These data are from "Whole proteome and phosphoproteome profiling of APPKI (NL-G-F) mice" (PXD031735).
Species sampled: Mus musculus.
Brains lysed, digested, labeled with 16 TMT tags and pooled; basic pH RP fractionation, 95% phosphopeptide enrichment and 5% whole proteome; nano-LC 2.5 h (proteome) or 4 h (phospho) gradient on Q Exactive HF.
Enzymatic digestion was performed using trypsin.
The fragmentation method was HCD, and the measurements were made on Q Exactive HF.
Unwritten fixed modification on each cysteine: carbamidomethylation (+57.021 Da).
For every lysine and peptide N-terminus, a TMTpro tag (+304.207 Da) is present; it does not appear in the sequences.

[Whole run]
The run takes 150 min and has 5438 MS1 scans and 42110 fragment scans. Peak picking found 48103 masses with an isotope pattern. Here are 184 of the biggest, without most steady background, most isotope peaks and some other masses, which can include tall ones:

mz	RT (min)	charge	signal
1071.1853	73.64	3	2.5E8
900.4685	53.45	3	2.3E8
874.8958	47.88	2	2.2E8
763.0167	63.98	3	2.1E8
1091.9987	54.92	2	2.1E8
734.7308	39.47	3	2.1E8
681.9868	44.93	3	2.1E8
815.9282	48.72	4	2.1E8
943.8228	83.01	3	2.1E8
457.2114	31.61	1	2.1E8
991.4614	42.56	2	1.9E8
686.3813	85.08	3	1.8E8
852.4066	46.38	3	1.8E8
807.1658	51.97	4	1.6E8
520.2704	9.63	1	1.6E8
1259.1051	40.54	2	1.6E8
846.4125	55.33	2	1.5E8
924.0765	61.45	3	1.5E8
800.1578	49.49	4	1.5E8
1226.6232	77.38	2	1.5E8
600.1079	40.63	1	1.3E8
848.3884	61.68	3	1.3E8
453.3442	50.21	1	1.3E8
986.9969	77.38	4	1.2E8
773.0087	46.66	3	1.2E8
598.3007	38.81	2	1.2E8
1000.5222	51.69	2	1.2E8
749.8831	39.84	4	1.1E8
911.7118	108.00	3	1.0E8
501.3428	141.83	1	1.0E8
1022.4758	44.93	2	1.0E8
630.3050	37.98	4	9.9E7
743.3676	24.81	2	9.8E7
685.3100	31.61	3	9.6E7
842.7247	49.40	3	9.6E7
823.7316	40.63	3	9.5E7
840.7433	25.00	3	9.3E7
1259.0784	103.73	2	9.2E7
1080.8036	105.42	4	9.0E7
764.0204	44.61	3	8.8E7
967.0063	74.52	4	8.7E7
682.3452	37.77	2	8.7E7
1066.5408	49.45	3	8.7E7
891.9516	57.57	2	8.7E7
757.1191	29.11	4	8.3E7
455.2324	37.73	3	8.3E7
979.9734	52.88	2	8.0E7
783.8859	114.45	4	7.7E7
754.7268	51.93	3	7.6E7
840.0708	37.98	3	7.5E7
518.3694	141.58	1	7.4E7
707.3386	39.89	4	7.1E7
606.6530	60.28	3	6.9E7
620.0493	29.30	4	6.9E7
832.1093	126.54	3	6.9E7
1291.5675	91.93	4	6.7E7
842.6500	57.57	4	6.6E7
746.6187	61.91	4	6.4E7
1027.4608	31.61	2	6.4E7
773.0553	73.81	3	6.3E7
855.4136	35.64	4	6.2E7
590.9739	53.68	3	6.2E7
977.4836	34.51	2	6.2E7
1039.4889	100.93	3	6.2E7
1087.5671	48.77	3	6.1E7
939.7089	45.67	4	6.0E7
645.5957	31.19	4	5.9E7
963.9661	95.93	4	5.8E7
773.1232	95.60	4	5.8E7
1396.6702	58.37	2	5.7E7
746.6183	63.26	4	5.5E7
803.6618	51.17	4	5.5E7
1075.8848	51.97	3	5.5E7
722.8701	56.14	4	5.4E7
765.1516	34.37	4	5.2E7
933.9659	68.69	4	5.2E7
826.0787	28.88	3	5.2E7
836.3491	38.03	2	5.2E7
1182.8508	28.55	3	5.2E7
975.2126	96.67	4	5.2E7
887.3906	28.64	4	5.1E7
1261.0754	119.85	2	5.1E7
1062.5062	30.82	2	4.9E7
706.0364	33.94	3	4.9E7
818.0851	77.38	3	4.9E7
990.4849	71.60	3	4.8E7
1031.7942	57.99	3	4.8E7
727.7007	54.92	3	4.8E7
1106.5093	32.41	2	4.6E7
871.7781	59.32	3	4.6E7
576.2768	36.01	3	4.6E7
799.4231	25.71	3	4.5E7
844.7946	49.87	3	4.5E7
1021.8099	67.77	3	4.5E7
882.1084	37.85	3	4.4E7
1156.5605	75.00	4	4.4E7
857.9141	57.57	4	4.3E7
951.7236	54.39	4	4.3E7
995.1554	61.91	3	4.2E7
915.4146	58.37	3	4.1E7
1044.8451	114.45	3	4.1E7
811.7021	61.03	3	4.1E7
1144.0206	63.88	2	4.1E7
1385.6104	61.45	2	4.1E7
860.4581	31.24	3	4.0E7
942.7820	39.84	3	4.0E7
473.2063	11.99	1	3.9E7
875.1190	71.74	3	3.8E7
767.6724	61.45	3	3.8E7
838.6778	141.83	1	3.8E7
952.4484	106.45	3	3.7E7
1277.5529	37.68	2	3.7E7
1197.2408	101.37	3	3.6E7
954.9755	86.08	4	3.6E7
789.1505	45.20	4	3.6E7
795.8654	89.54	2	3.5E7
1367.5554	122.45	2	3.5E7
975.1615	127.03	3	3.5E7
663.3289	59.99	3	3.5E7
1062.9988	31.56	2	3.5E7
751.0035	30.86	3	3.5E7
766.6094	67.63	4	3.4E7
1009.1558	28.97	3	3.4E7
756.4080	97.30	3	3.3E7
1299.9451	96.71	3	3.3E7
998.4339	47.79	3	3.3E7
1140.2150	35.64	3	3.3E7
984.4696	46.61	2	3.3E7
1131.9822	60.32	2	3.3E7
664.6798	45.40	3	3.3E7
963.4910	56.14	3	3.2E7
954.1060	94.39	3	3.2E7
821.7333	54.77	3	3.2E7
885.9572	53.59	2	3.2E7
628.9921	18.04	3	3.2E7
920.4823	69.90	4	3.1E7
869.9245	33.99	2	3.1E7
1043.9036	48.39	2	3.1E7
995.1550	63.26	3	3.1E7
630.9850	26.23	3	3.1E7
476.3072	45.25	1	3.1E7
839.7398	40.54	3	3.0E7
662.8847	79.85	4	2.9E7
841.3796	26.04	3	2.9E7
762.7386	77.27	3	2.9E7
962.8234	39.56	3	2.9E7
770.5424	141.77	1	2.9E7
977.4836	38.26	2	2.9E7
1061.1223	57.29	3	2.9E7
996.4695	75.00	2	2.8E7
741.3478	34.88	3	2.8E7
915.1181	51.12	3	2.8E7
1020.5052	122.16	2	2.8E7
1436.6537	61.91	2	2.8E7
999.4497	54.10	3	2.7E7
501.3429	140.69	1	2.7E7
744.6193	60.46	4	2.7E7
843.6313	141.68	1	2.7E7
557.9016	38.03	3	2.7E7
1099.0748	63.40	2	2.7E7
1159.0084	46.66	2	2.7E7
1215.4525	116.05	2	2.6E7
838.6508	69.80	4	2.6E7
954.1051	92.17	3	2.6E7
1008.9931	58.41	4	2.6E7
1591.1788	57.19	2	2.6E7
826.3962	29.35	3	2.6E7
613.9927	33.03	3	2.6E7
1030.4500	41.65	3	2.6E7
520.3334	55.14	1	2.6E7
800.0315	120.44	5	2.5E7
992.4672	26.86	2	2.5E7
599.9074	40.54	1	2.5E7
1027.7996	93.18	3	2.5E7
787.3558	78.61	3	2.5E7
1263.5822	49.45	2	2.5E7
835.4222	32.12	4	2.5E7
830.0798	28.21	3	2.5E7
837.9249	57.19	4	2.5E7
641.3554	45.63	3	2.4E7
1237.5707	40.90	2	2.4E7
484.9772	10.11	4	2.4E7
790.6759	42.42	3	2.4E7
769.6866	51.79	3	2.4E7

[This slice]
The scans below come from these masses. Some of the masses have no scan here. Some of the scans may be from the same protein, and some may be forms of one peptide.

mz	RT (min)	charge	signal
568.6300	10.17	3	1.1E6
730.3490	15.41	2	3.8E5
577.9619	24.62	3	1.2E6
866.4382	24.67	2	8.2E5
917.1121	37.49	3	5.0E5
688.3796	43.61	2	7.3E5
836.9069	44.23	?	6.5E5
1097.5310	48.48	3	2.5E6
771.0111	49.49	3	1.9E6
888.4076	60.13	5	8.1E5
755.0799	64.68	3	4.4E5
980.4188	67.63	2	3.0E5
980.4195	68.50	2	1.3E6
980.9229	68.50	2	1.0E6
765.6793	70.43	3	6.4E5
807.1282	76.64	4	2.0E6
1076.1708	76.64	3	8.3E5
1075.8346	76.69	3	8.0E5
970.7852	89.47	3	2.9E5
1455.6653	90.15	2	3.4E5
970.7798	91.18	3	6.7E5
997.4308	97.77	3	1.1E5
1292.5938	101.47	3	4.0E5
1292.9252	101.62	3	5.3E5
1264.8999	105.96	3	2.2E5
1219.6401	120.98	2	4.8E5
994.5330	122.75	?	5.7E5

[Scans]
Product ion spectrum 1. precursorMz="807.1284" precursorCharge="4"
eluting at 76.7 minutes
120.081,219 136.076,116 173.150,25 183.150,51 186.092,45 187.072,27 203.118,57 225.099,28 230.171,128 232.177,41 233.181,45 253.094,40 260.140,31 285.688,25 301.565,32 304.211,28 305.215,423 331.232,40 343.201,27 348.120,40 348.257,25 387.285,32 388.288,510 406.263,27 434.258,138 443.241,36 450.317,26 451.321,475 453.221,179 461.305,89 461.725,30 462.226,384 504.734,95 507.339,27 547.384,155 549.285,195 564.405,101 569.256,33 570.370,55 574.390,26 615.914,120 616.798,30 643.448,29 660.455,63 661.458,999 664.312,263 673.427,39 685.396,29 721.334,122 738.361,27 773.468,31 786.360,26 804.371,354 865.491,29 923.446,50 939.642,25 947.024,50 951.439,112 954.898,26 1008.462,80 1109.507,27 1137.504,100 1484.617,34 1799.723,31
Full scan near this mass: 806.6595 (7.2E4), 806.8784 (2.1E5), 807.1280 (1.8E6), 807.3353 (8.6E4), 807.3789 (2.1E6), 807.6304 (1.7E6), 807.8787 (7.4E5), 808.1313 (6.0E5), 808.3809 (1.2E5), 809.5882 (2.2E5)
Annotated peaks: y1 +K 451.321; y2 +L 564.405; y3 +P 661.458; y3++ 331.232; y4++ +K 547.384; y5++ +H 615.914; y6++ +D 673.427; y8++ +AE 773.468; b1 +E 434.258; b2 +D 549.285; b3 +D 664.312; b4 +G 721.334; y3-H2O 643.448; y10-H3PO4++ 865.491; y11-H3PO4++ 947.024; b5-H3PO4 804.371; b6-H3PO4 951.439; b7-H3PO4 1008.462; b8-H3PO4 1137.504; a1 406.263; int GE 187.072; int DH-CO 225.099; int DH 253.094; int HK 570.370; int DHK 685.396; imm F 120.081; imm Y 136.076; intact tag 305.215
ID: EDDGT[Phospho]FGEYS[Phospho]DAEDHKPLK - 0.99
Protein: Neuronal cell adhesion molecule (Nrcam, Q810U4)

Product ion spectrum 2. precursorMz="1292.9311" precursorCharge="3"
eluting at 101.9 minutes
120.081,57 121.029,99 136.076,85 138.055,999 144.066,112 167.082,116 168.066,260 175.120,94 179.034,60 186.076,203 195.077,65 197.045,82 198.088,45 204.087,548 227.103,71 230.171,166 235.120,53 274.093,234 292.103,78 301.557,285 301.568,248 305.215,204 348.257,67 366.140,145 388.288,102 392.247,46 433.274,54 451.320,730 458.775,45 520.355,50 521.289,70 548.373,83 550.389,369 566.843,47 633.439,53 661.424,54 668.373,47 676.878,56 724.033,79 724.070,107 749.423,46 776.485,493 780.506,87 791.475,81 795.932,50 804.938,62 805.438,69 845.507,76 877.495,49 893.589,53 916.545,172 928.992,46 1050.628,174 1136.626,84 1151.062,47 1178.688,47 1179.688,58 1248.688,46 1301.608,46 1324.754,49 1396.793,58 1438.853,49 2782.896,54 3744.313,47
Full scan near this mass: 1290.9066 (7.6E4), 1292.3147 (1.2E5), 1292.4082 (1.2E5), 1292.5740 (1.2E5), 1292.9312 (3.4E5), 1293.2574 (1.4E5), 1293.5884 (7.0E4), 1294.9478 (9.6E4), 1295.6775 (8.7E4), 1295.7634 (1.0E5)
Annotated peaks: y1 +K 451.320; y2 +V 550.389; y4 +PE 776.485; b6 1050.628; b7 +Q 1178.688; b9++ +SS 676.878; b12++ +AGQ 804.938; y3-H2O 661.424; y5-H3PO4 845.507; y6-H3PO4 916.545; y6-H3PO4++ 458.775; y8-H3PO4 1136.626; b4-NH3 791.475; b8-NH3 1248.688; b12-H2O++ 795.932; a2 520.355; a3 633.439; imm F 120.081; imm Y 136.076; intact tag 305.215; b12++ isotope 805.438; b7 isotope 1179.688
ID: RSLFLEQSSAGQYTNS[Phospho]DEEDGYAS[Phospho]PEVK selected as M+1 - 0.35; else RSLFLEQSSAGQY[Phospho]TNSDEEDGYAS[Phospho]PEVK selected as M+1 - 0.35; else RSLFLEQSSAGQYT[Phospho]NSDEEDGYAS[Phospho]PEVK selected as M+1 - 0.20
The peaks do not settle the modification site.
Protein: RIMS-binding protein 2 (Rimbp2, Q80U40)

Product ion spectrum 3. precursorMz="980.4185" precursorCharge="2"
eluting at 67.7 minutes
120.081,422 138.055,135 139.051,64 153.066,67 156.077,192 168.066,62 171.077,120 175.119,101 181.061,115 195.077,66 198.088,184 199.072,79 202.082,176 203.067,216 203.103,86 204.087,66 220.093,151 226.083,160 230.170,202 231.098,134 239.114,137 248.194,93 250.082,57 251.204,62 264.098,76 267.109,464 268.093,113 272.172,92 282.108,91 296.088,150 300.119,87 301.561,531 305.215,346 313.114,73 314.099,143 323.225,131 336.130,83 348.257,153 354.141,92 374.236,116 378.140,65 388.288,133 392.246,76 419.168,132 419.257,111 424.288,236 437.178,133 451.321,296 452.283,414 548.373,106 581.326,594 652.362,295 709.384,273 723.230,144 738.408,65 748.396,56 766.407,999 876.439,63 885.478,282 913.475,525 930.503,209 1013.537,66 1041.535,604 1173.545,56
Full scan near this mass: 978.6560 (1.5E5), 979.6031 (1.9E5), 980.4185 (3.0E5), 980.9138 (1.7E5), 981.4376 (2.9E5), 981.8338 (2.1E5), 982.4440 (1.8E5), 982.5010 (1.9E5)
Annotated peaks: y2 +NS 220.093; b1 +F 452.283; b2 +E 581.326; b3 +A 652.362; b4 +G 709.384; b5 +G 766.407; b6 +F 913.475; b7 +Q 1041.535; y2-H2O 202.082; y2-NH3 203.067; b5-H2O 748.396; a1 424.288; a5 738.408; a6 885.478; a7 1013.537; int TE-CO 203.103; int TE 231.098; imm F 120.081; intact tag 305.215
ID: FEAGGFQSSQS[Phospho]TENS - 0.40; else FEAGGFQSS[Phospho]QSTENS - 0.35; else FEAGGFQS[Phospho]SQSTENS - 0.15; else FEAGGFQSSQST[Phospho]ENS - 0.15
The peaks do not settle the modification site.
Protein: Cytochrome c oxidase assembly factor 6 homolog (Coa6, Q8BGD8)

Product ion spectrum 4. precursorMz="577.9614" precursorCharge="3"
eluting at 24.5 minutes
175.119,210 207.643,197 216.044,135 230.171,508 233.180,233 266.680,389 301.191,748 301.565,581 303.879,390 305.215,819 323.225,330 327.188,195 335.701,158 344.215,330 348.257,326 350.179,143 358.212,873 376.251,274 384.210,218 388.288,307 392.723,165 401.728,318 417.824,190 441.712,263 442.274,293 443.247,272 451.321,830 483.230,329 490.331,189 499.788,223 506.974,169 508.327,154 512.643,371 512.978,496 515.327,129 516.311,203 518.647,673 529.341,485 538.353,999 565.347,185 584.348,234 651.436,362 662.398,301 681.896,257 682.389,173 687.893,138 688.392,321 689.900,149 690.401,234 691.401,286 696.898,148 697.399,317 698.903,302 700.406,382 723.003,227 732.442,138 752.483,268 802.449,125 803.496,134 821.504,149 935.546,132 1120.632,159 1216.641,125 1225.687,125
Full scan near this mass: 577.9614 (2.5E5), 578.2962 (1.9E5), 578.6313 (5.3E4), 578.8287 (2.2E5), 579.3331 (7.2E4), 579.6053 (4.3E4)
Annotated peaks: y1 +K 451.321; y2 +S 538.353; y3 +L 651.436; y4 +T 752.483; b1 +A 376.251; b2++ +R 266.680; b3++ +S[Phospho] 350.179; y5-H3PO4 821.504; y6-H3PO4 935.546; b2-NH3 515.327; b3-H3PO4++ 301.191; b4-H3PO4++ 358.212; b5-H3PO4++ 441.712; a1 348.257; intact tag 305.215
ID: ARS[Phospho]NS[Phospho]TLSK - 0.65; else ARS[Phospho]NST[Phospho]LSK - 0.30
The peaks do not settle the modification site.
Protein: Potassium voltage-gated channel subfamily A member 3 (Kcna3, P16390)

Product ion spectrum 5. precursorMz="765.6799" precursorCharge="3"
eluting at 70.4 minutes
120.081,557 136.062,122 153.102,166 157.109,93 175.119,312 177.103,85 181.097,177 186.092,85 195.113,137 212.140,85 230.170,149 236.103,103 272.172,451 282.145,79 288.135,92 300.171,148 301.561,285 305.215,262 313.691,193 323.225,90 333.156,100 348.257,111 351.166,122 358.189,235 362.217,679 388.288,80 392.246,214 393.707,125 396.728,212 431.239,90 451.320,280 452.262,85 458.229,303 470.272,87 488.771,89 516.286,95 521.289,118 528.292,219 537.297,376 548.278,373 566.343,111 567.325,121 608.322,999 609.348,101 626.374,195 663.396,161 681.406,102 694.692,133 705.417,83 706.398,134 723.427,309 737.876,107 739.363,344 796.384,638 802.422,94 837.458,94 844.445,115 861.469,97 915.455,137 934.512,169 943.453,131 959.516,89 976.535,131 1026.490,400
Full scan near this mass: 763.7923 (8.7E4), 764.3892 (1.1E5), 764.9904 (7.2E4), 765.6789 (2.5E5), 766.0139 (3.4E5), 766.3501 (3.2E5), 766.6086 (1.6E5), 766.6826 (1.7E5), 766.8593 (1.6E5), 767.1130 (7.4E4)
Annotated peaks: y1 +R 175.119; y2 +P 272.172; y5 +PTR 626.374; y5++ 313.691; y6 +P 723.427; y6++ 362.217; b1 +S 392.246; b3 +TD 608.322; b4 +M 739.363; b5 +G 796.384; b6 +F 943.453; y1-H2O 157.109; y5-NH3 609.348; y6-H2O 705.417; y6-NH3 706.398; y7-H3PO4++ 396.728; y9-H3PO4 976.535; y9-H3PO4++ 488.771; y10-H3PO4++ 537.297; b7-H3PO4 1026.490; a6 915.455; int PP 195.113; int PPS 282.145; int PPTR 452.262; imm F 120.081; intact tag 305.215
ID: STDMGFT[Phospho]PPSS[Phospho]PPTRPR - 0.98
Protein: Kinesin-like protein KIF21B (Kif21b, Q9QXL1)

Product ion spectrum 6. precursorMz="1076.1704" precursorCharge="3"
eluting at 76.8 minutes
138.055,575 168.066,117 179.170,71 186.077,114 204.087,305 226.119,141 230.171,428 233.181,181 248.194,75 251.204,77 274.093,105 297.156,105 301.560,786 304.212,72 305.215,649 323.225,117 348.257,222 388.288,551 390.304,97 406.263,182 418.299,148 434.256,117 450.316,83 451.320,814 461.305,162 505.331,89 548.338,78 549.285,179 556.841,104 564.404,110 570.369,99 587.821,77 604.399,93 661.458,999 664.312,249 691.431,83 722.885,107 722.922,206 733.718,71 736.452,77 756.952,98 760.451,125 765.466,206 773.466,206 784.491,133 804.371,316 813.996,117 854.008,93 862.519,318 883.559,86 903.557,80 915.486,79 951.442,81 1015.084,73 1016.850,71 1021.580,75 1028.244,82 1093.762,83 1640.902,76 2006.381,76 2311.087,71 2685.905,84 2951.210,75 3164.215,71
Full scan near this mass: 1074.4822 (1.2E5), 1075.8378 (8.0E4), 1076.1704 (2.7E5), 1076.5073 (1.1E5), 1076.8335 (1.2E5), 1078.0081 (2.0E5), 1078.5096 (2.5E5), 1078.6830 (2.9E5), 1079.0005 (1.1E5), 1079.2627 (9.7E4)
Annotated peaks: y1 +K 451.320; y2 +L 564.404; y3 +P 661.458; y4 +K 1093.762; y8++ 773.466; b1 +E 434.256; b2 +D 549.285; b3 +D 664.312; b5-H3PO4 804.371; b6-H3PO4 951.442; a1 406.263; intact tag 305.215
ID: EDDGT[Phospho]FGEY[Phospho]SDAEDHKPLK selected as M+1 - 0.50; else EDDGT[Phospho]FGEYS[Phospho]DAEDHKPLK selected as M+1 - 0.40; else EDDGTFGEY[Phospho]S[Phospho]DAEDHKPLK selected as M+1 - 0.05
The peaks do not settle the modification site.
Protein: Neuronal cell adhesion molecule (Nrcam, Q810U4)

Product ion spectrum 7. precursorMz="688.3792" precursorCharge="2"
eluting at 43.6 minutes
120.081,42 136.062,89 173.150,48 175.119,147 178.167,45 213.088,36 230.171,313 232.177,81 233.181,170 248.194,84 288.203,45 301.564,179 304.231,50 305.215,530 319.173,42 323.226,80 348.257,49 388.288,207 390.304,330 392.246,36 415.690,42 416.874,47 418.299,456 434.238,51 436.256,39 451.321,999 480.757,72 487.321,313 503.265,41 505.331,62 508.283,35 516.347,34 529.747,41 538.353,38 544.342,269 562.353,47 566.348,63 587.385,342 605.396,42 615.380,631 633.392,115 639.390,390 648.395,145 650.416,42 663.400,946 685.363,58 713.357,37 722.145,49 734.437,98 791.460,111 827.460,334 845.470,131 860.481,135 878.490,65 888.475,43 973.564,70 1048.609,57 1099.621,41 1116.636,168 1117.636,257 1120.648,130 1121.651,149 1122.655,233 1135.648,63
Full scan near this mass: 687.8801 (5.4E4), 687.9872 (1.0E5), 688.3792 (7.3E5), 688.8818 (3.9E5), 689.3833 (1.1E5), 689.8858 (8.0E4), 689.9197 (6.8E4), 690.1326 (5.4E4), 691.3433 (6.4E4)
Annotated peaks: y1 +K 451.321; y2 +D 566.348; y3 +P 663.400; y4 +A 734.437; y5 +G 791.460; b1 +I 418.299; b4 +S[Phospho]GA 713.357; y6-H3PO4 860.481; b2-H3PO4 487.321; b3-H3PO4 544.342; b4-H3PO4 615.380; b6-H3PO4 827.460; a1 390.304; a4 685.363; prec-H3PO4++ 639.390; int PD 213.088; intact tag 305.215
ID: IS[Phospho]GAPDK - 0.99
Protein: Myelin-associated glycoprotein (Mag, P20917)

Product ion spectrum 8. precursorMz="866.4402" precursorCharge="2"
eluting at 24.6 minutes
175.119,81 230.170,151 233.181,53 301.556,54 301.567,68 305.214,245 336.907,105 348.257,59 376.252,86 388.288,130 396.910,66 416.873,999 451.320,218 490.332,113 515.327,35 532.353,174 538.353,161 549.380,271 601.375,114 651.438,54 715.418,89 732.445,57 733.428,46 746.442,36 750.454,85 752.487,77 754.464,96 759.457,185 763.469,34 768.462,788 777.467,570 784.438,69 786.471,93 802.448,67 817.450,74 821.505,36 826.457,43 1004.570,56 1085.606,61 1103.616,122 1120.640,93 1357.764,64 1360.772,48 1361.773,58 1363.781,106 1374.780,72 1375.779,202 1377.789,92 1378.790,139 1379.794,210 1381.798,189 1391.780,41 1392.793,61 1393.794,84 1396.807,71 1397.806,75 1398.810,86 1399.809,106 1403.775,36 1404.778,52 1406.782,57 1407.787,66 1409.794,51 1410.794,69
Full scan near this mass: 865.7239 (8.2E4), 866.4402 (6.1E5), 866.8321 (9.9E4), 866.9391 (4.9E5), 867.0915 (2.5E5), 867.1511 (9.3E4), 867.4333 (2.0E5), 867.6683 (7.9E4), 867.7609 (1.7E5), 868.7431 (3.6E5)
Annotated peaks: y1 +K 451.320; y2 +S 538.353; y3 +L 651.438; y4 +T 752.487; b1 +A 376.252; b2 +R 532.353; y5-H3PO4 821.505; b2-NH3 515.327; b3-H3PO4 601.375; b4-H3PO4 715.418; a1 348.257; prec-H3PO4++ 817.450; intact tag 305.214
ID: ARS[Phospho]NS[Phospho]TLSK - 0.50; else ARS[Phospho]NST[Phospho]LSK - 0.30; else ARSNS[Phospho]T[Phospho]LSK - 0.10
The peaks do not settle the modification site.
Protein: Potassium voltage-gated channel subfamily A member 3 (Kcna3, P16390)

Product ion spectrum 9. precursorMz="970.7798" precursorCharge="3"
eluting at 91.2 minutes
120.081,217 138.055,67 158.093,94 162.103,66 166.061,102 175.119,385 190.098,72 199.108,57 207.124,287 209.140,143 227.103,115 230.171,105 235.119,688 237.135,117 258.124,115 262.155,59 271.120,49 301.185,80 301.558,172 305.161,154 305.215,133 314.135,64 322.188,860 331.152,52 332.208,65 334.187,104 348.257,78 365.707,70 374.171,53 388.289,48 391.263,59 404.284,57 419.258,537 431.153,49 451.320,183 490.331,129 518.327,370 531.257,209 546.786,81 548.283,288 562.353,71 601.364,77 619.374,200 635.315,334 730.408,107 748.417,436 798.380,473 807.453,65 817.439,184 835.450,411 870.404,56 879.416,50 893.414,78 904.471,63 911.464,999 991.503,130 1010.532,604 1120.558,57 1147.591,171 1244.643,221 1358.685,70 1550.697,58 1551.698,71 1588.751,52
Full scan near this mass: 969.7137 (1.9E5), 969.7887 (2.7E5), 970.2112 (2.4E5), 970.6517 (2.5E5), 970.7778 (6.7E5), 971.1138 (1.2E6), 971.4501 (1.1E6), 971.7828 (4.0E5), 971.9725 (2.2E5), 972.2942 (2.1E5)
Annotated peaks: y1 +R 175.119; y2 +F 322.188; y4 +PE 548.283; y5 +S 635.315; y6 +Y 798.380; y7 +L 911.464; y8 +V 1010.532; y9 +H 1147.591; y10 +P 1244.643; y11 +N 1358.685; b1 +N 419.258; b2 +V 518.327; b3 +T 619.374; b4 +E 748.417; b5 +S 835.450; y1-NH3 158.093; y2-NH3 305.161; y4-NH3 531.257; b3-H2O 601.364; b4-H2O 730.408; b5-H2O 817.439; b6-H2O 904.471; b7-H3PO4 991.503; a1 391.263; a2 490.331; a5 807.453; int PE-CO 199.108; int PH-CO 207.124; int HV-CO 209.140; int PE 227.103; int PH 235.119; int HV 237.135; int SPE 314.135; int PHV 334.187; int PEF 374.171; imm F 120.081; intact tag 305.215
ID: NVTESSS[Phospho]FSGGDNPHVLYSPEFR - 0.55; else NVTESS[Phospho]SFSGGDNPHVLYSPEFR - 0.25; else NVTESSSFS[Phospho]GGDNPHVLYSPEFR - 0.15
The peaks do not settle the modification site.
Protein: Myelin-associated glycoprotein (Mag, P20917)

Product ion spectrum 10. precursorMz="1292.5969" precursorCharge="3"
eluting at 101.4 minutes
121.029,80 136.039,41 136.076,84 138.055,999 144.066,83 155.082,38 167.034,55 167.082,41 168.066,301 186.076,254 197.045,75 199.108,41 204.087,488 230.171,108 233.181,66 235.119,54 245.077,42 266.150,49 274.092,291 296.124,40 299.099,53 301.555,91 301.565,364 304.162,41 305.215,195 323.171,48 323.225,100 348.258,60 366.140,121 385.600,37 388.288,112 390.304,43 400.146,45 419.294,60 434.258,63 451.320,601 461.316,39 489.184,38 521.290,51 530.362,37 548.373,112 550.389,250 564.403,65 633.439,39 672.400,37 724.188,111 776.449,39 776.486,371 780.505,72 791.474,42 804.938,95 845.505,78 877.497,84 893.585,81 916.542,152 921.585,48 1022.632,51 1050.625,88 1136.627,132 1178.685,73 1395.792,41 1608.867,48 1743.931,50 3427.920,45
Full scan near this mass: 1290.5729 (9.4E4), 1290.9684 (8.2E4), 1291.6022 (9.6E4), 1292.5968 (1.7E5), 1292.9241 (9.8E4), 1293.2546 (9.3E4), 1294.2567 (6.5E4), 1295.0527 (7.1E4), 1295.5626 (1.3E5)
Annotated peaks: y1 +K 451.320; y2 +V 550.389; y4 +PE 776.486; b1 +R 461.316; b5 921.585; b6 +E 1050.625; b7 +Q 1178.685; b12 1608.867; b12++ 804.938; y5-H3PO4 845.505; y6-H3PO4 916.542; y8-H3PO4 1136.627; b4-NH3 791.474; a3 633.439; a5 893.585; a6 1022.632; imm Y 136.076; intact tag 305.215
ID: RSLFLEQSSAGQYTNS[Phospho]DEEDGYAS[Phospho]PEVK - 0.45; else RSLFLEQSSAGQYT[Phospho]NSDEEDGYAS[Phospho]PEVK - 0.25; else RSLFLEQSSAGQY[Phospho]TNSDEEDGYAS[Phospho]PEVK - 0.20
The peaks do not settle the modification site.
Protein: RIMS-binding protein 2 (Rimbp2, Q80U40)

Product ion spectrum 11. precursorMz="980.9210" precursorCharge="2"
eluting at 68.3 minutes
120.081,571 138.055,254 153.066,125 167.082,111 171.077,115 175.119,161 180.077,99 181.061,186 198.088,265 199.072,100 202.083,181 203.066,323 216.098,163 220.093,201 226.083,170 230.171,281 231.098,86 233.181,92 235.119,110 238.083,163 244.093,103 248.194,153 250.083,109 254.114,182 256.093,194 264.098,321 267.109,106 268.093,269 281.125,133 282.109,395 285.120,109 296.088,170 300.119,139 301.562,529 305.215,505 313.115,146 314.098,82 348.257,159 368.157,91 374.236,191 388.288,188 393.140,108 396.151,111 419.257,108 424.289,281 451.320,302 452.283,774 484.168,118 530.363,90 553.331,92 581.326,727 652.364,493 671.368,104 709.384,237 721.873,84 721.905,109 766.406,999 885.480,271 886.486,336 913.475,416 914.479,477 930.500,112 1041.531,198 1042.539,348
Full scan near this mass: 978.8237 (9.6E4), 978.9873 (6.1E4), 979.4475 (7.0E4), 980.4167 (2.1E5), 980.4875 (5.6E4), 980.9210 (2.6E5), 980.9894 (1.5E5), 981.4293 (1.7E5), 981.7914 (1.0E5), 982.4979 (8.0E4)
Annotated peaks: y2 +NS 220.093; b1 +F 452.283; b2 +E 581.326; b3 +A 652.364; b4 +G 709.384; b5 +G 766.406; b6 +F 913.475; b7 +Q 1041.531; y2-H2O 202.083; y2-NH3 203.066; a1 424.289; a2 553.331; a6 885.480; imm F 120.081; intact tag 305.215; a6 isotope 886.486; b6 isotope 914.479; b7 isotope 1042.539
ID: FEAGGFQSS[Phospho]QSTENS selected as M+1 - 0.30; else FEAGGFQSSQS[Phospho]TENS selected as M+1 - 0.25; else FEAGGFQS[Phospho]SQSTENS selected as M+1 - 0.25; else FEAGGFQSSQST[Phospho]ENS selected as M+1 - 0.10
The peaks do not settle the modification site.
Protein: Cytochrome c oxidase assembly factor 6 homolog (Coa6, Q8BGD8)

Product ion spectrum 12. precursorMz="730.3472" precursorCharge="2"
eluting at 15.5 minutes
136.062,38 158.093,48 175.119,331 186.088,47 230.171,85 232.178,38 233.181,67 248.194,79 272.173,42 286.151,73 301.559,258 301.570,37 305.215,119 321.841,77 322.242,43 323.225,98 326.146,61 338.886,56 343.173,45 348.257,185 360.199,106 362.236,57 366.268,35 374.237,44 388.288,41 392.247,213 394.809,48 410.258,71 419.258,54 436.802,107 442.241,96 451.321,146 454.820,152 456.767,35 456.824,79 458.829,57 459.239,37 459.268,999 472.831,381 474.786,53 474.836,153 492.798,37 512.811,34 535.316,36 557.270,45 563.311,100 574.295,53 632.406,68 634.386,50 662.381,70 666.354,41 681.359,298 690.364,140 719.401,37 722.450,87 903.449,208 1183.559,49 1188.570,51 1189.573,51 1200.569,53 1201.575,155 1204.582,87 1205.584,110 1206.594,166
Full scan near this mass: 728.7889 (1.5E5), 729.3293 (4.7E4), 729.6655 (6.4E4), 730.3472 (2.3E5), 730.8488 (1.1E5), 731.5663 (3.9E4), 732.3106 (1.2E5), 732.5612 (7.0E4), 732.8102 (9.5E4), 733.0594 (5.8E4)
Annotated peaks: y1 +R 175.119; y3 +GQ 360.199; y4 +V 459.268; y5 +D 574.295; b1 +G 362.236; b2 +G 419.258; b4 +GS 563.311; b5 +V 662.381; b6 +G 719.401; y1-NH3 158.093; y2-NH3 286.151; y3-NH3 343.173; y4-NH3 442.241; y5-NH3 557.270; b8-H3PO4 903.449; a4 535.316; a5 634.386; prec-H3PO4++ 681.359; intact tag 305.215
ID: GGGSVGS[Phospho]DVGQR - 0.99
Protein: Potassium channel subfamily T member 1 (Kcnt1, Q6ZPR4)

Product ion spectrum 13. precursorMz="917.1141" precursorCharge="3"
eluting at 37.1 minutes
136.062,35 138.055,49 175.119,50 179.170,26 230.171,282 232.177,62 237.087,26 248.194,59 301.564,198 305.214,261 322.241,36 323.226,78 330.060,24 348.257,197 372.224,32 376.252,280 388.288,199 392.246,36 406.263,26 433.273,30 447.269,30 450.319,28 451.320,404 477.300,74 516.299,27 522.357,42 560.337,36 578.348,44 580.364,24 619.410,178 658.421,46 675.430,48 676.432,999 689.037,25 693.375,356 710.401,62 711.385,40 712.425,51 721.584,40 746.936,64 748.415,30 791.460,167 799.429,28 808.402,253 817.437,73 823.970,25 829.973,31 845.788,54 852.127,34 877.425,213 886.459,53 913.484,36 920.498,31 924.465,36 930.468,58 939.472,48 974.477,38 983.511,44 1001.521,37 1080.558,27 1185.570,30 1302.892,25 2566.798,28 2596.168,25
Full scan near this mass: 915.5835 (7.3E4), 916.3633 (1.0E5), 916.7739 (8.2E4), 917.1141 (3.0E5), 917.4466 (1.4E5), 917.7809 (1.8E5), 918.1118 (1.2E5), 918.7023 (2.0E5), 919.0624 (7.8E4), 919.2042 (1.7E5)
Annotated peaks: y1 +K 451.320; y2 +A 522.357; y3 +P 619.410; y4 +G 676.432; y5 +D 791.460; y6 +E 920.498; y8++ +KA 712.425; b1 +A 376.252; b2 +T 477.300; b3 +T 578.348; b4 +D 693.375; b5 +N[Deamidated] 808.402; y4-H2O 658.421; y9-H2O++ 746.936; b3-H2O 560.337; b6-H3PO4 877.425; b7-H3PO4 974.477; a1 348.257; int KAED 748.415; intact tag 305.214
ID: ATTDN[Deamidated]S[Phospho]PS[Phospho]SKAEDGPAK - 0.90
Protein: Neuromodulin (Gap43, P06837)

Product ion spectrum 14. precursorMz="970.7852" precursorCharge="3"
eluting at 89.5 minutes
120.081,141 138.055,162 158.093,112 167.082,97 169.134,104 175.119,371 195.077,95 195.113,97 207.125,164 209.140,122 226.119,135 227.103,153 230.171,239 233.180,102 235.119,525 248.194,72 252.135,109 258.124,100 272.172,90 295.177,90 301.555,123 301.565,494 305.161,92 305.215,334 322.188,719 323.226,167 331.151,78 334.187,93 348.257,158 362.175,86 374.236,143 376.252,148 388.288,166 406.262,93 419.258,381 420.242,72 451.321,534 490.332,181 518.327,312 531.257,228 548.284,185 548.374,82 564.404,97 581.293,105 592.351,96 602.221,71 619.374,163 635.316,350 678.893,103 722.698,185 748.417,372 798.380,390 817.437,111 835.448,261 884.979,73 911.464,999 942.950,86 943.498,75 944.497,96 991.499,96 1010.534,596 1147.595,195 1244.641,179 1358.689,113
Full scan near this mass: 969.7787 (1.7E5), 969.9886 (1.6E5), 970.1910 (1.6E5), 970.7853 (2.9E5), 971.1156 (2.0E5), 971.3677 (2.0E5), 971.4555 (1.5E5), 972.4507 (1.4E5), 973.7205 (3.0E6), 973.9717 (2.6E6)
Annotated peaks: y1 +R 175.119; y2 +F 322.188; y3++ +E 226.119; y4 +P 548.284; y5 +S 635.316; y6 +Y 798.380; y7 +L 911.464; y8 +V 1010.534; y9 +H 1147.595; y10 +P 1244.641; y11 +N 1358.689; b1 +N 419.258; b2 +V 518.327; b3 +T 619.374; b4 +E 748.417; b5 +S 835.448; y1-NH3 158.093; y2-NH3 305.161; y4-NH3 531.257; b5-H2O 817.437; b7-H3PO4 991.499; a2 490.332; int PH-CO 207.125; int PE 227.103; int PH 235.119; int PHV 334.187; imm F 120.081; intact tag 305.215
ID: NVTESSS[Phospho]FSGGDNPHVLYSPEFR - 0.50; else NVTESS[Phospho]SFSGGDNPHVLYSPEFR - 0.35; else NVTESSSFS[Phospho]GGDNPHVLYSPEFR - 0.10
The peaks do not settle the modification site.
Protein: Myelin-associated glycoprotein (Mag, P20917)

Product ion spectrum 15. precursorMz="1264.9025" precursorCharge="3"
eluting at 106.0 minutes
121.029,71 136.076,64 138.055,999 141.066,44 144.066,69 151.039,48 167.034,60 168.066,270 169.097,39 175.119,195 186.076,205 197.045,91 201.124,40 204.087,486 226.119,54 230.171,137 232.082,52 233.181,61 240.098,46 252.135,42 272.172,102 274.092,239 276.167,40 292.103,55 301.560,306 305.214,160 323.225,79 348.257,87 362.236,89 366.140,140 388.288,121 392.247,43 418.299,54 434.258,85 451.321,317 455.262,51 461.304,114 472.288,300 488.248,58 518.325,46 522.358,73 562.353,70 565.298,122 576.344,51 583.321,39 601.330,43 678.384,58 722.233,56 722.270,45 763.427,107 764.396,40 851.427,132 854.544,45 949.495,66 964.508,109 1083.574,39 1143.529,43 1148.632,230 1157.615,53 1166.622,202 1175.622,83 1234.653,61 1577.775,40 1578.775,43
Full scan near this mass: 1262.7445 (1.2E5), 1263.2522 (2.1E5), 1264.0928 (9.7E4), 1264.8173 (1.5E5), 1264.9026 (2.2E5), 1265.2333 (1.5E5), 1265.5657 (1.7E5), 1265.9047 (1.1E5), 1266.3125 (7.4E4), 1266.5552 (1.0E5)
Annotated peaks: y1 +R 175.119; y2 +T 276.167; y4 +PV 472.288; y5 +E 601.330; y6 +Y 764.396; y7 +S 851.427; y8 +L 964.508; y10 +AI 1148.632; y14 1577.775; b1 +G 362.236; b2 +V 461.304; b3 +T 562.353; b5 +SN 763.427; y4-NH3 455.262; y5-H2O 583.321; y17-H3PO4++ 1083.574; imm Y 136.076; intact tag 305.214; y14 isotope 1578.775
ID: GVTSNT[Phospho]S[Phospho]DSESS[Phospho]SKGQEDAILSYEPVTR - 0.15; else GVTSNTS[Phospho]DS[Phospho]ESS[Phospho]SKGQEDAILSYEPVTR - 0.15; else GVTSNT[Phospho]S[Phospho]DSESSS[Phospho]KGQEDAILSYEPVTR - 0.15; else GVTSNT[Phospho]SDS[Phospho]ESS[Phospho]SKGQEDAILSYEPVTR - 0.15
The peaks do not settle the modification site.
Protein: Disks large homolog 3 (Dlg3, P70175), if the peptide is right

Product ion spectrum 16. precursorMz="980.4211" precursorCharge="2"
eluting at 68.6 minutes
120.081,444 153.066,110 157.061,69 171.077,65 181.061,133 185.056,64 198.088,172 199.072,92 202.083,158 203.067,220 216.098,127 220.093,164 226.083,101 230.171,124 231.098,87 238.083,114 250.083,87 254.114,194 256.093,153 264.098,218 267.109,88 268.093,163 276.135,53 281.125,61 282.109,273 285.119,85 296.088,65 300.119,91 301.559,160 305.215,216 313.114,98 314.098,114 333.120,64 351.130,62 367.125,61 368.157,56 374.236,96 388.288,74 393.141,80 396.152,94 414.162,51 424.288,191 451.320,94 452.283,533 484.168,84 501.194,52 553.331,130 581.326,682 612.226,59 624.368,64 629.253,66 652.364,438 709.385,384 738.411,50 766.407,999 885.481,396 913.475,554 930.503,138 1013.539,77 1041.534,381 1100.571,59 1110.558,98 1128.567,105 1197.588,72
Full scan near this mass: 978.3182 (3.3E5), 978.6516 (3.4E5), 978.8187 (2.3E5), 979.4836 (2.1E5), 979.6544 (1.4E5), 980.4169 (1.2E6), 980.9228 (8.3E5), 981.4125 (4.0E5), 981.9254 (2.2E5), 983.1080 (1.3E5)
Annotated peaks: y2 +NS 220.093; b1 +F 452.283; b2 +E 581.326; b3 +A 652.364; b4 +G 709.385; b5 +G 766.407; b6 +F 913.475; b7 +Q 1041.534; b8 +S 1128.567; y2-H2O 202.083; y2-NH3 203.067; b8-H2O 1110.558; b9-H2O 1197.588; a1 424.288; a2 553.331; a3 624.368; a5 738.411; a6 885.481; a7 1013.539; a8 1100.571; int QS-H2O 198.088; int QS 216.098; int TE 231.098; int FQ 276.135; imm F 120.081; intact tag 305.215
ID: FEAGGFQSSQS[Phospho]TENS - 0.60; else FEAGGFQSS[Phospho]QSTENS - 0.20; else FEAGGFQSSQST[Phospho]ENS - 0.15
The peaks do not settle the modification site.
Protein: Cytochrome c oxidase assembly factor 6 homolog (Coa6, Q8BGD8)

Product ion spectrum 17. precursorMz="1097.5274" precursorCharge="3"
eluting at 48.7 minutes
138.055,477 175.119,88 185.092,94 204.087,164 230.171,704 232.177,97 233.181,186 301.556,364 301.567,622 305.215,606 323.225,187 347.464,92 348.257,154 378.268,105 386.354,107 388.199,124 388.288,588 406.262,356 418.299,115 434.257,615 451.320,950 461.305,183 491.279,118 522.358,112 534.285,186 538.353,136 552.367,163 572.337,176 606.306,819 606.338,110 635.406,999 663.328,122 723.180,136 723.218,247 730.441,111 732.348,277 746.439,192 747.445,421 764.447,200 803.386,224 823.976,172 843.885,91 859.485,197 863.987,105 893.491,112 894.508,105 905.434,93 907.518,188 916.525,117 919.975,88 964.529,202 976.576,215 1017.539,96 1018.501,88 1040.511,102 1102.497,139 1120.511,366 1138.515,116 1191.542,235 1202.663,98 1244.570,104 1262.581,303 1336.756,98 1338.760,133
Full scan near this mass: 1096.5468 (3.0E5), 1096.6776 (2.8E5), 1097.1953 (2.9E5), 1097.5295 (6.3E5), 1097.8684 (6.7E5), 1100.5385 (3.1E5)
Annotated peaks: y1 +K 451.320; y2 +S 538.353; y3 +P 635.406; y4 +E 764.447; y5 +E 893.491; y6 +A 964.529; y8++ +PK 747.445; b1 +E 434.257; b2 +G 491.279; b3 +D 606.306; b4 +G 663.328; y4-H2O 746.439; y12-H3PO4++ 916.525; b5-H3PO4 732.348; b6-H3PO4 803.386; b9-H3PO4 1120.511; b10-H3PO4 1191.542; b11-H3PO4 1262.581; a1 406.262; int PS 185.092; int PKAE 730.441; int PKAEE 859.485; intact tag 305.215
ID: EGDGS[Phospho]ATTDAAPATS[Phospho]PKAEEPSK selected as M+1 - 0.60; else EGDGS[Phospho]ATTDAAPAT[Phospho]SPKAEEPSK selected as M+1 - 0.15; else EGDGSAT[Phospho]TDAAPATS[Phospho]PKAEEPSK selected as M+1 - 0.10; else EGDGSATT[Phospho]DAAPATS[Phospho]PKAEEPSK selected as M+1 - 0.05
The peaks do not settle the modification site.
Protein: Neuromodulin (Gap43, P06837)

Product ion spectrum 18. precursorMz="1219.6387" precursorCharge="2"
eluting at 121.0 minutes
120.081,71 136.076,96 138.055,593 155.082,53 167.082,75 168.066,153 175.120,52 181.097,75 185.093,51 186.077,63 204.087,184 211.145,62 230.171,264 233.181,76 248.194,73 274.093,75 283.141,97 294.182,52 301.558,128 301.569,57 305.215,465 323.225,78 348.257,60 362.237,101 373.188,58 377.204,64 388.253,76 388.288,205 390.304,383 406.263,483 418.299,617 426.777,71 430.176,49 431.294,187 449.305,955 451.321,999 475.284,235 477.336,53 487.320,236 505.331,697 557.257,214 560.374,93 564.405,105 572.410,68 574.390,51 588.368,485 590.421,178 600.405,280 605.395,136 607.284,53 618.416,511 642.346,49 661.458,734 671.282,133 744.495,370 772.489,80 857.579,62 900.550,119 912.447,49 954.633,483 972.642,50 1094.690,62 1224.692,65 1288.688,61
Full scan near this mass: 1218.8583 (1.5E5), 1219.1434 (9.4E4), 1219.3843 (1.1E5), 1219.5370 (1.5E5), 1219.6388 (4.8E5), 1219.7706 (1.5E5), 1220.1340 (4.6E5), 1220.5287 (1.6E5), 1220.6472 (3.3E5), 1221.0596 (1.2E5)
Annotated peaks: y1 +K 451.321; y2 +L 564.405; y3 +P 661.458; b1 +I 418.299; b2 +S 505.331; b3 +L 618.416; b5 +PG 772.489; b6 +Q 900.550; y4-H3PO4 744.495; y5-H3PO4 857.579; y6-H3PO4 954.633; b2-H2O 487.320; b3-H2O 600.405; b10-H3PO4 1288.688; a1 390.304; a2 477.336; a3 590.421; int PG 155.082; int LP 211.145; int PGQ 283.141; int PGQM[Oxidation] 430.176; intact tag 305.215
ID: ISLPGQM[Oxidation]TGT[Phospho]PIT[Phospho]PLK - 0.75; else ISLPGQM[Oxidation]T[Phospho]GTPIT[Phospho]PLK - 0.20
The peaks do not settle the modification site.
Protein: Golgi reassembly-stacking protein 2 (Gorasp2, Q99JX3)

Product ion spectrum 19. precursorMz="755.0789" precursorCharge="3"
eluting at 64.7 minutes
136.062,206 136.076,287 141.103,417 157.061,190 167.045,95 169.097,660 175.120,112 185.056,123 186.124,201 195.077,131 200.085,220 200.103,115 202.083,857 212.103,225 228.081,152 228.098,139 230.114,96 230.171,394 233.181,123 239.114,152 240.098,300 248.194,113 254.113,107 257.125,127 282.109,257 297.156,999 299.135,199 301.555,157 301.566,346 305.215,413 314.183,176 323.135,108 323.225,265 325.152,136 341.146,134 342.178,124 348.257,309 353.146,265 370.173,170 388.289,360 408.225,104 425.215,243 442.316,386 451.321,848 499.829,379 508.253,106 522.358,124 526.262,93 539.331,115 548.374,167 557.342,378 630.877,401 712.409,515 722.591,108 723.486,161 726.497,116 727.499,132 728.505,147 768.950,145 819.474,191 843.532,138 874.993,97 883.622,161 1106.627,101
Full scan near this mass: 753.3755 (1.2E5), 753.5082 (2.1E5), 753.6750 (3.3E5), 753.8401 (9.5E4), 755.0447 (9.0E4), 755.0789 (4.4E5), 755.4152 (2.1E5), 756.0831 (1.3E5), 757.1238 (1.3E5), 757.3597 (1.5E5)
Annotated peaks: -
ID: unknown

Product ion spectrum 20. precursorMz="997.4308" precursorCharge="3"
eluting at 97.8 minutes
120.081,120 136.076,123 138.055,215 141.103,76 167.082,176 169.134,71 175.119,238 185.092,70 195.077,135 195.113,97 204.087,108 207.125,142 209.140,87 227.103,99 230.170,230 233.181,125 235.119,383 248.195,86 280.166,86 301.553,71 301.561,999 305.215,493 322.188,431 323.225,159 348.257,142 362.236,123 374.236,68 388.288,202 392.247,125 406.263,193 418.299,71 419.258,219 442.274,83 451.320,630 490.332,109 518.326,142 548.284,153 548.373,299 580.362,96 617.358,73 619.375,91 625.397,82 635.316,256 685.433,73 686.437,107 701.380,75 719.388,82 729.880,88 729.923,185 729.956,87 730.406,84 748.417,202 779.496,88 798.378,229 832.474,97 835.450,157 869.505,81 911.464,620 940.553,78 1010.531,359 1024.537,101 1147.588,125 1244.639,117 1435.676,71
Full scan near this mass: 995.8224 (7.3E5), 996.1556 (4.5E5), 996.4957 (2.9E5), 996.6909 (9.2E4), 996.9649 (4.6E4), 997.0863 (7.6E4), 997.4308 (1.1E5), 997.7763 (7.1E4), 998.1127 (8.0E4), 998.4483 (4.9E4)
Annotated peaks: y1 +R 175.119; y2 +F 322.188; y4 +PE 548.284; y5 +S 635.316; y6 +Y 798.378; y7 +L 911.464; y8 +V 1010.531; y9 +H 1147.588; y10 +P 1244.639; b1 +N 419.258; b2 +V 518.326; b3 +T 619.375; b4 +E 748.417; b5 +S 835.450; b4-H2O 730.406; a2 490.332; imm F 120.081; imm Y 136.076; intact tag 305.215
ID: NVTESS[Phospho]S[Phospho]FSGGDNPHVLYSPEFR - 0.40; else NVTESS[Phospho]SFS[Phospho]GGDNPHVLYSPEFR - 0.25; else NVTESSS[Phospho]FS[Phospho]GGDNPHVLYSPEFR - 0.15
The peaks do not settle the modification site.
Protein: Myelin-associated glycoprotein (Mag, P20917)

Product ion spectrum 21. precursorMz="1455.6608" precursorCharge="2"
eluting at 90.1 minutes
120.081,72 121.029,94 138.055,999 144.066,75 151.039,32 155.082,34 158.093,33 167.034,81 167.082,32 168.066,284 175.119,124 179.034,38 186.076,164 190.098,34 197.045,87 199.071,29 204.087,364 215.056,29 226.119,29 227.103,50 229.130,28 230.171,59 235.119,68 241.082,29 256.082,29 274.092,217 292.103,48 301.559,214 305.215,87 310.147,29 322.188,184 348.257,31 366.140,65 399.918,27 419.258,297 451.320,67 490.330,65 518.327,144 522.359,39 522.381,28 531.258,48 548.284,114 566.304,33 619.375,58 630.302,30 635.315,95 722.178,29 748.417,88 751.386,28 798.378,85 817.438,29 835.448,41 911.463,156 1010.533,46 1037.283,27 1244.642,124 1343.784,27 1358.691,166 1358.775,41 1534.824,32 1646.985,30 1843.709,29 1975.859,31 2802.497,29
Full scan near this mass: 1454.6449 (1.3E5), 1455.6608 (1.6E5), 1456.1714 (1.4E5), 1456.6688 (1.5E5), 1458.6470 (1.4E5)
Annotated peaks: y1 +R 175.119; y2 +F 322.188; y4 +PE 548.284; y5 +S 635.315; y6 +Y 798.378; y7 +L 911.463; y8 +V 1010.533; y10 +PH 1244.642; y11 +N 1358.691; b1 +N 419.258; b2 +V 518.327; b3 +T 619.375; b4 +E 748.417; b5 +S 835.448; y1-NH3 158.093; y4-NH3 531.258; b5-H2O 817.438; a2 490.330; imm F 120.081; intact tag 305.215
ID: NVTESS[Phospho]SFSGGDNPHVLYSPEFR - 0.40; else NVTESSS[Phospho]FSGGDNPHVLYSPEFR - 0.30; else NVTESSSFS[Phospho]GGDNPHVLYSPEFR - 0.15
The peaks do not settle the modification site.
Protein: Myelin-associated glycoprotein (Mag, P20917)

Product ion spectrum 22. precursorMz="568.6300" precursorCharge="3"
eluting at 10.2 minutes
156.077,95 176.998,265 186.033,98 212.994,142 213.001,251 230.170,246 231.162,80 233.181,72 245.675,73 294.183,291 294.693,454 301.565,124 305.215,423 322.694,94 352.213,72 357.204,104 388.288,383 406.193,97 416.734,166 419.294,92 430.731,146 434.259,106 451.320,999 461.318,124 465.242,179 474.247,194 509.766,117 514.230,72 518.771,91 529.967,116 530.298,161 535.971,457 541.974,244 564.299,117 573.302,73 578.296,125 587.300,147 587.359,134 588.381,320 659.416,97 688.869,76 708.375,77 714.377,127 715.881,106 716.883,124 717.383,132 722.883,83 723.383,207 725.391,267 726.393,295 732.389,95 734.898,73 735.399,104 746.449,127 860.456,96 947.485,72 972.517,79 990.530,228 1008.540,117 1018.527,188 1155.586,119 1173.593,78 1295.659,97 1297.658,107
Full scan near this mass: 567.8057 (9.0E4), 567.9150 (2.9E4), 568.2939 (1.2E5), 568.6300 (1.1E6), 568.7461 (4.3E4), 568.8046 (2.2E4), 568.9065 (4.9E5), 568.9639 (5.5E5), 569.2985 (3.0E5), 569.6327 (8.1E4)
Annotated peaks: y1 +K 451.320; y2 +H 588.381; y2++ 294.693; y3 +A 659.416; y4 +S 746.449; b1 +R 461.318; b1++ 231.162; y9-H3PO4++ 573.302; b3-H3PO4 587.359; b3-H3PO4++ 294.183; b4-H3PO4++ 322.694; b5-H2O++ 406.193; b6-H3PO4 860.456; b6-H3PO4++ 430.731; b7-H3PO4 947.485; b7-H3PO4++ 474.247; b7-H2O++ 514.230; b8-H3PO4 1018.527; b8-H3PO4++ 509.766; b9-H3PO4 1155.586; b9-H3PO4++ 578.296; prec-H3PO4+++ 535.971; intact tag 305.215
ID: RGS[Phospho]GSESAHK - 0.99
Protein: Regulator of G-protein signaling 7-binding protein (Rgs7bp, Q8BQP9)

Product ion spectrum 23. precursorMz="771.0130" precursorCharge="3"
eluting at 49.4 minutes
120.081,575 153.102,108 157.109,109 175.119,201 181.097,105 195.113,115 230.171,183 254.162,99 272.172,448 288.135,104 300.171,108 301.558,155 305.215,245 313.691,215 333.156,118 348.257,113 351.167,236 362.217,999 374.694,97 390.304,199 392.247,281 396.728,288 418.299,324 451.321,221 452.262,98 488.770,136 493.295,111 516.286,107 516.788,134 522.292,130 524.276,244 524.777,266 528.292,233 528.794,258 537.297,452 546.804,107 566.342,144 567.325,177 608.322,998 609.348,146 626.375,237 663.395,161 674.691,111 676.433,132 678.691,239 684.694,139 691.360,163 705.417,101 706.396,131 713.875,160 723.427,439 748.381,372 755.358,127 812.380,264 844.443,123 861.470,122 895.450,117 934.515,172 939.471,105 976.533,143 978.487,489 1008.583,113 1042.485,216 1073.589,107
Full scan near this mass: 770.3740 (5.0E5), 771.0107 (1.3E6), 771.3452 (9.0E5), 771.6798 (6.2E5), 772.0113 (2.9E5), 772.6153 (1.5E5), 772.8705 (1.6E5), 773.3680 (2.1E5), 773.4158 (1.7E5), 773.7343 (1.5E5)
Against scan 5, this peptide measures about 16.00 Da heavier. Recurring here: scan 5's b1, b3, y1, y2, y5, y5++, y6 and y6++. Shifted by that mass: scan 5's b4 to 755.358, b5 to 812.380.
Annotated peaks: y1 +R 175.119; y2 +P 272.172; y5 +PTR 626.375; y5++ 313.691; y6 +P 723.427; y6++ 362.217; b1 +S 392.247; b2 +T 493.295; b3 +D 608.322; b4 +M[Oxidation] 755.358; b5 +G 812.380; y1-H2O 157.109; y2-H2O 254.162; y5-NH3 609.348; y6-H2O 705.417; y6-NH3 706.396; y7-H3PO4++ 396.728; y9-H3PO4 976.533; y9-H3PO4++ 488.770; y10-H3PO4 1073.589; y10-H3PO4++ 537.297; b4-CH4SO 691.360; b5-CH4SO 748.381; b6-CH4SO 895.450; b7-H3PO4 1042.485; int PP 195.113; int PPTR 452.262; imm F 120.081; intact tag 305.215
ID: STDM[Oxidation]GFT[Phospho]PPSS[Phospho]PPTRPR - 0.98
Protein: Kinesin-like protein KIF21B (Kif21b, Q9QXL1)

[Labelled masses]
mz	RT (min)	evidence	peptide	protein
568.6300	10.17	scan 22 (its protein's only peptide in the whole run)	RGS[Phospho]GSESAHK	Rgs7bp (rests on one peptide)
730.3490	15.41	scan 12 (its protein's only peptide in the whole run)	GGGSVGS[Phospho]DVGQR	Kcnt1 (rests on one peptide)
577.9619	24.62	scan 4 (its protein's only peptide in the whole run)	ARS[Phospho]NS[Phospho]TLSK (site uncertain)	Kcna3 (rests on one peptide)
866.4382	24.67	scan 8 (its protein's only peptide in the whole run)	ARS[Phospho]NS[Phospho]TLSK (site uncertain)	Kcna3 (rests on one peptide)
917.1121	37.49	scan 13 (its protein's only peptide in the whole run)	ATTDN[Deamidated]S[Phospho]PS[Phospho]SKAEDGPAK	Gap43 (rests on one peptide)
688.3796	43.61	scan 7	IS[Phospho]GAPDK	Mag
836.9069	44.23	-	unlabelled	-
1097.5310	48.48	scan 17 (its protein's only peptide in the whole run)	EGDGS[Phospho]ATTDAAPATS[Phospho]PKAEEPSK selected as M+1 (site uncertain)	Gap43 (rests on one peptide)
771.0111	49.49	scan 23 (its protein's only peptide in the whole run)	STDM[Oxidation]GFT[Phospho]PPSS[Phospho]PPTRPR	Kif21b (rests on one peptide)
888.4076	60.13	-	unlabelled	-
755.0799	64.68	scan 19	unlabelled	-
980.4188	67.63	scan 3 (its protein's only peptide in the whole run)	FEAGGFQSSQS[Phospho]TENS (site uncertain)	Coa6 (rests on one peptide)
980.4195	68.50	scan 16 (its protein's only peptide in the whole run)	FEAGGFQSSQS[Phospho]TENS (site uncertain)	Coa6 (rests on one peptide)
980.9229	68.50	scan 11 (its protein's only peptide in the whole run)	FEAGGFQSS[Phospho]QSTENS selected as M+1 (site uncertain)	Coa6 (rests on one peptide)
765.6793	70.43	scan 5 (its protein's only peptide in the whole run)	STDMGFT[Phospho]PPSS[Phospho]PPTRPR	Kif21b (rests on one peptide)
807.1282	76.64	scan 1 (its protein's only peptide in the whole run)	EDDGT[Phospho]FGEYS[Phospho]DAEDHKPLK	Nrcam (rests on one peptide)
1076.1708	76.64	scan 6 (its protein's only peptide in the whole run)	EDDGT[Phospho]FGEY[Phospho]SDAEDHKPLK selected as M+1 (site uncertain)	Nrcam (rests on one peptide)
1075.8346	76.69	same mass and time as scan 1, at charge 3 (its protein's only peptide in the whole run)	EDDGT[Phospho]FGEYS[Phospho]DAEDHKPLK	Nrcam (rests on one peptide)
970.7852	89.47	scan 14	NVTESSS[Phospho]FSGGDNPHVLYSPEFR (site uncertain)	Mag
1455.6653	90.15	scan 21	NVTESS[Phospho]SFSGGDNPHVLYSPEFR (site uncertain)	Mag
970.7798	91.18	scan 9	NVTESSS[Phospho]FSGGDNPHVLYSPEFR (site uncertain)	Mag
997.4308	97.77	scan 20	NVTESS[Phospho]S[Phospho]FSGGDNPHVLYSPEFR (site uncertain)	Mag
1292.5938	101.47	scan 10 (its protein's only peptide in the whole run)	RSLFLEQSSAGQYTNS[Phospho]DEEDGYAS[Phospho]PEVK (site uncertain)	Rimbp2 (rests on one peptide)
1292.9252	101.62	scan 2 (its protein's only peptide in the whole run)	RSLFLEQSSAGQYTNS[Phospho]DEEDGYAS[Phospho]PEVK selected as M+1 (site uncertain)	Rimbp2 (rests on one peptide)
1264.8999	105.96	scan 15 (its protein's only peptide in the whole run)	GVTSNT[Phospho]S[Phospho]DSESS[Phospho]SKGQEDAILSYEPVTR (only a guess)	Dlg3, if the peptide is right (rests on one peptide)
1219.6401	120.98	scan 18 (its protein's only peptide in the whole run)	ISLPGQM[Oxidation]TGT[Phospho]PIT[Phospho]PLK (site uncertain)	Gorasp2 (rests on one peptide)
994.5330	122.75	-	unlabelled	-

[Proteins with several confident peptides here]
- Scans 7, 9, 14, 20 and 21: 2 peptides of Myelin-associated glycoprotein (Mag, P20917). These scans cover residues 541-570 of its 627 residues.
- Scans 13 and 17: 2 peptides of Neuromodulin (Gap43, P06837). These scans cover residues 82-104 and 137-153 of its 227 residues.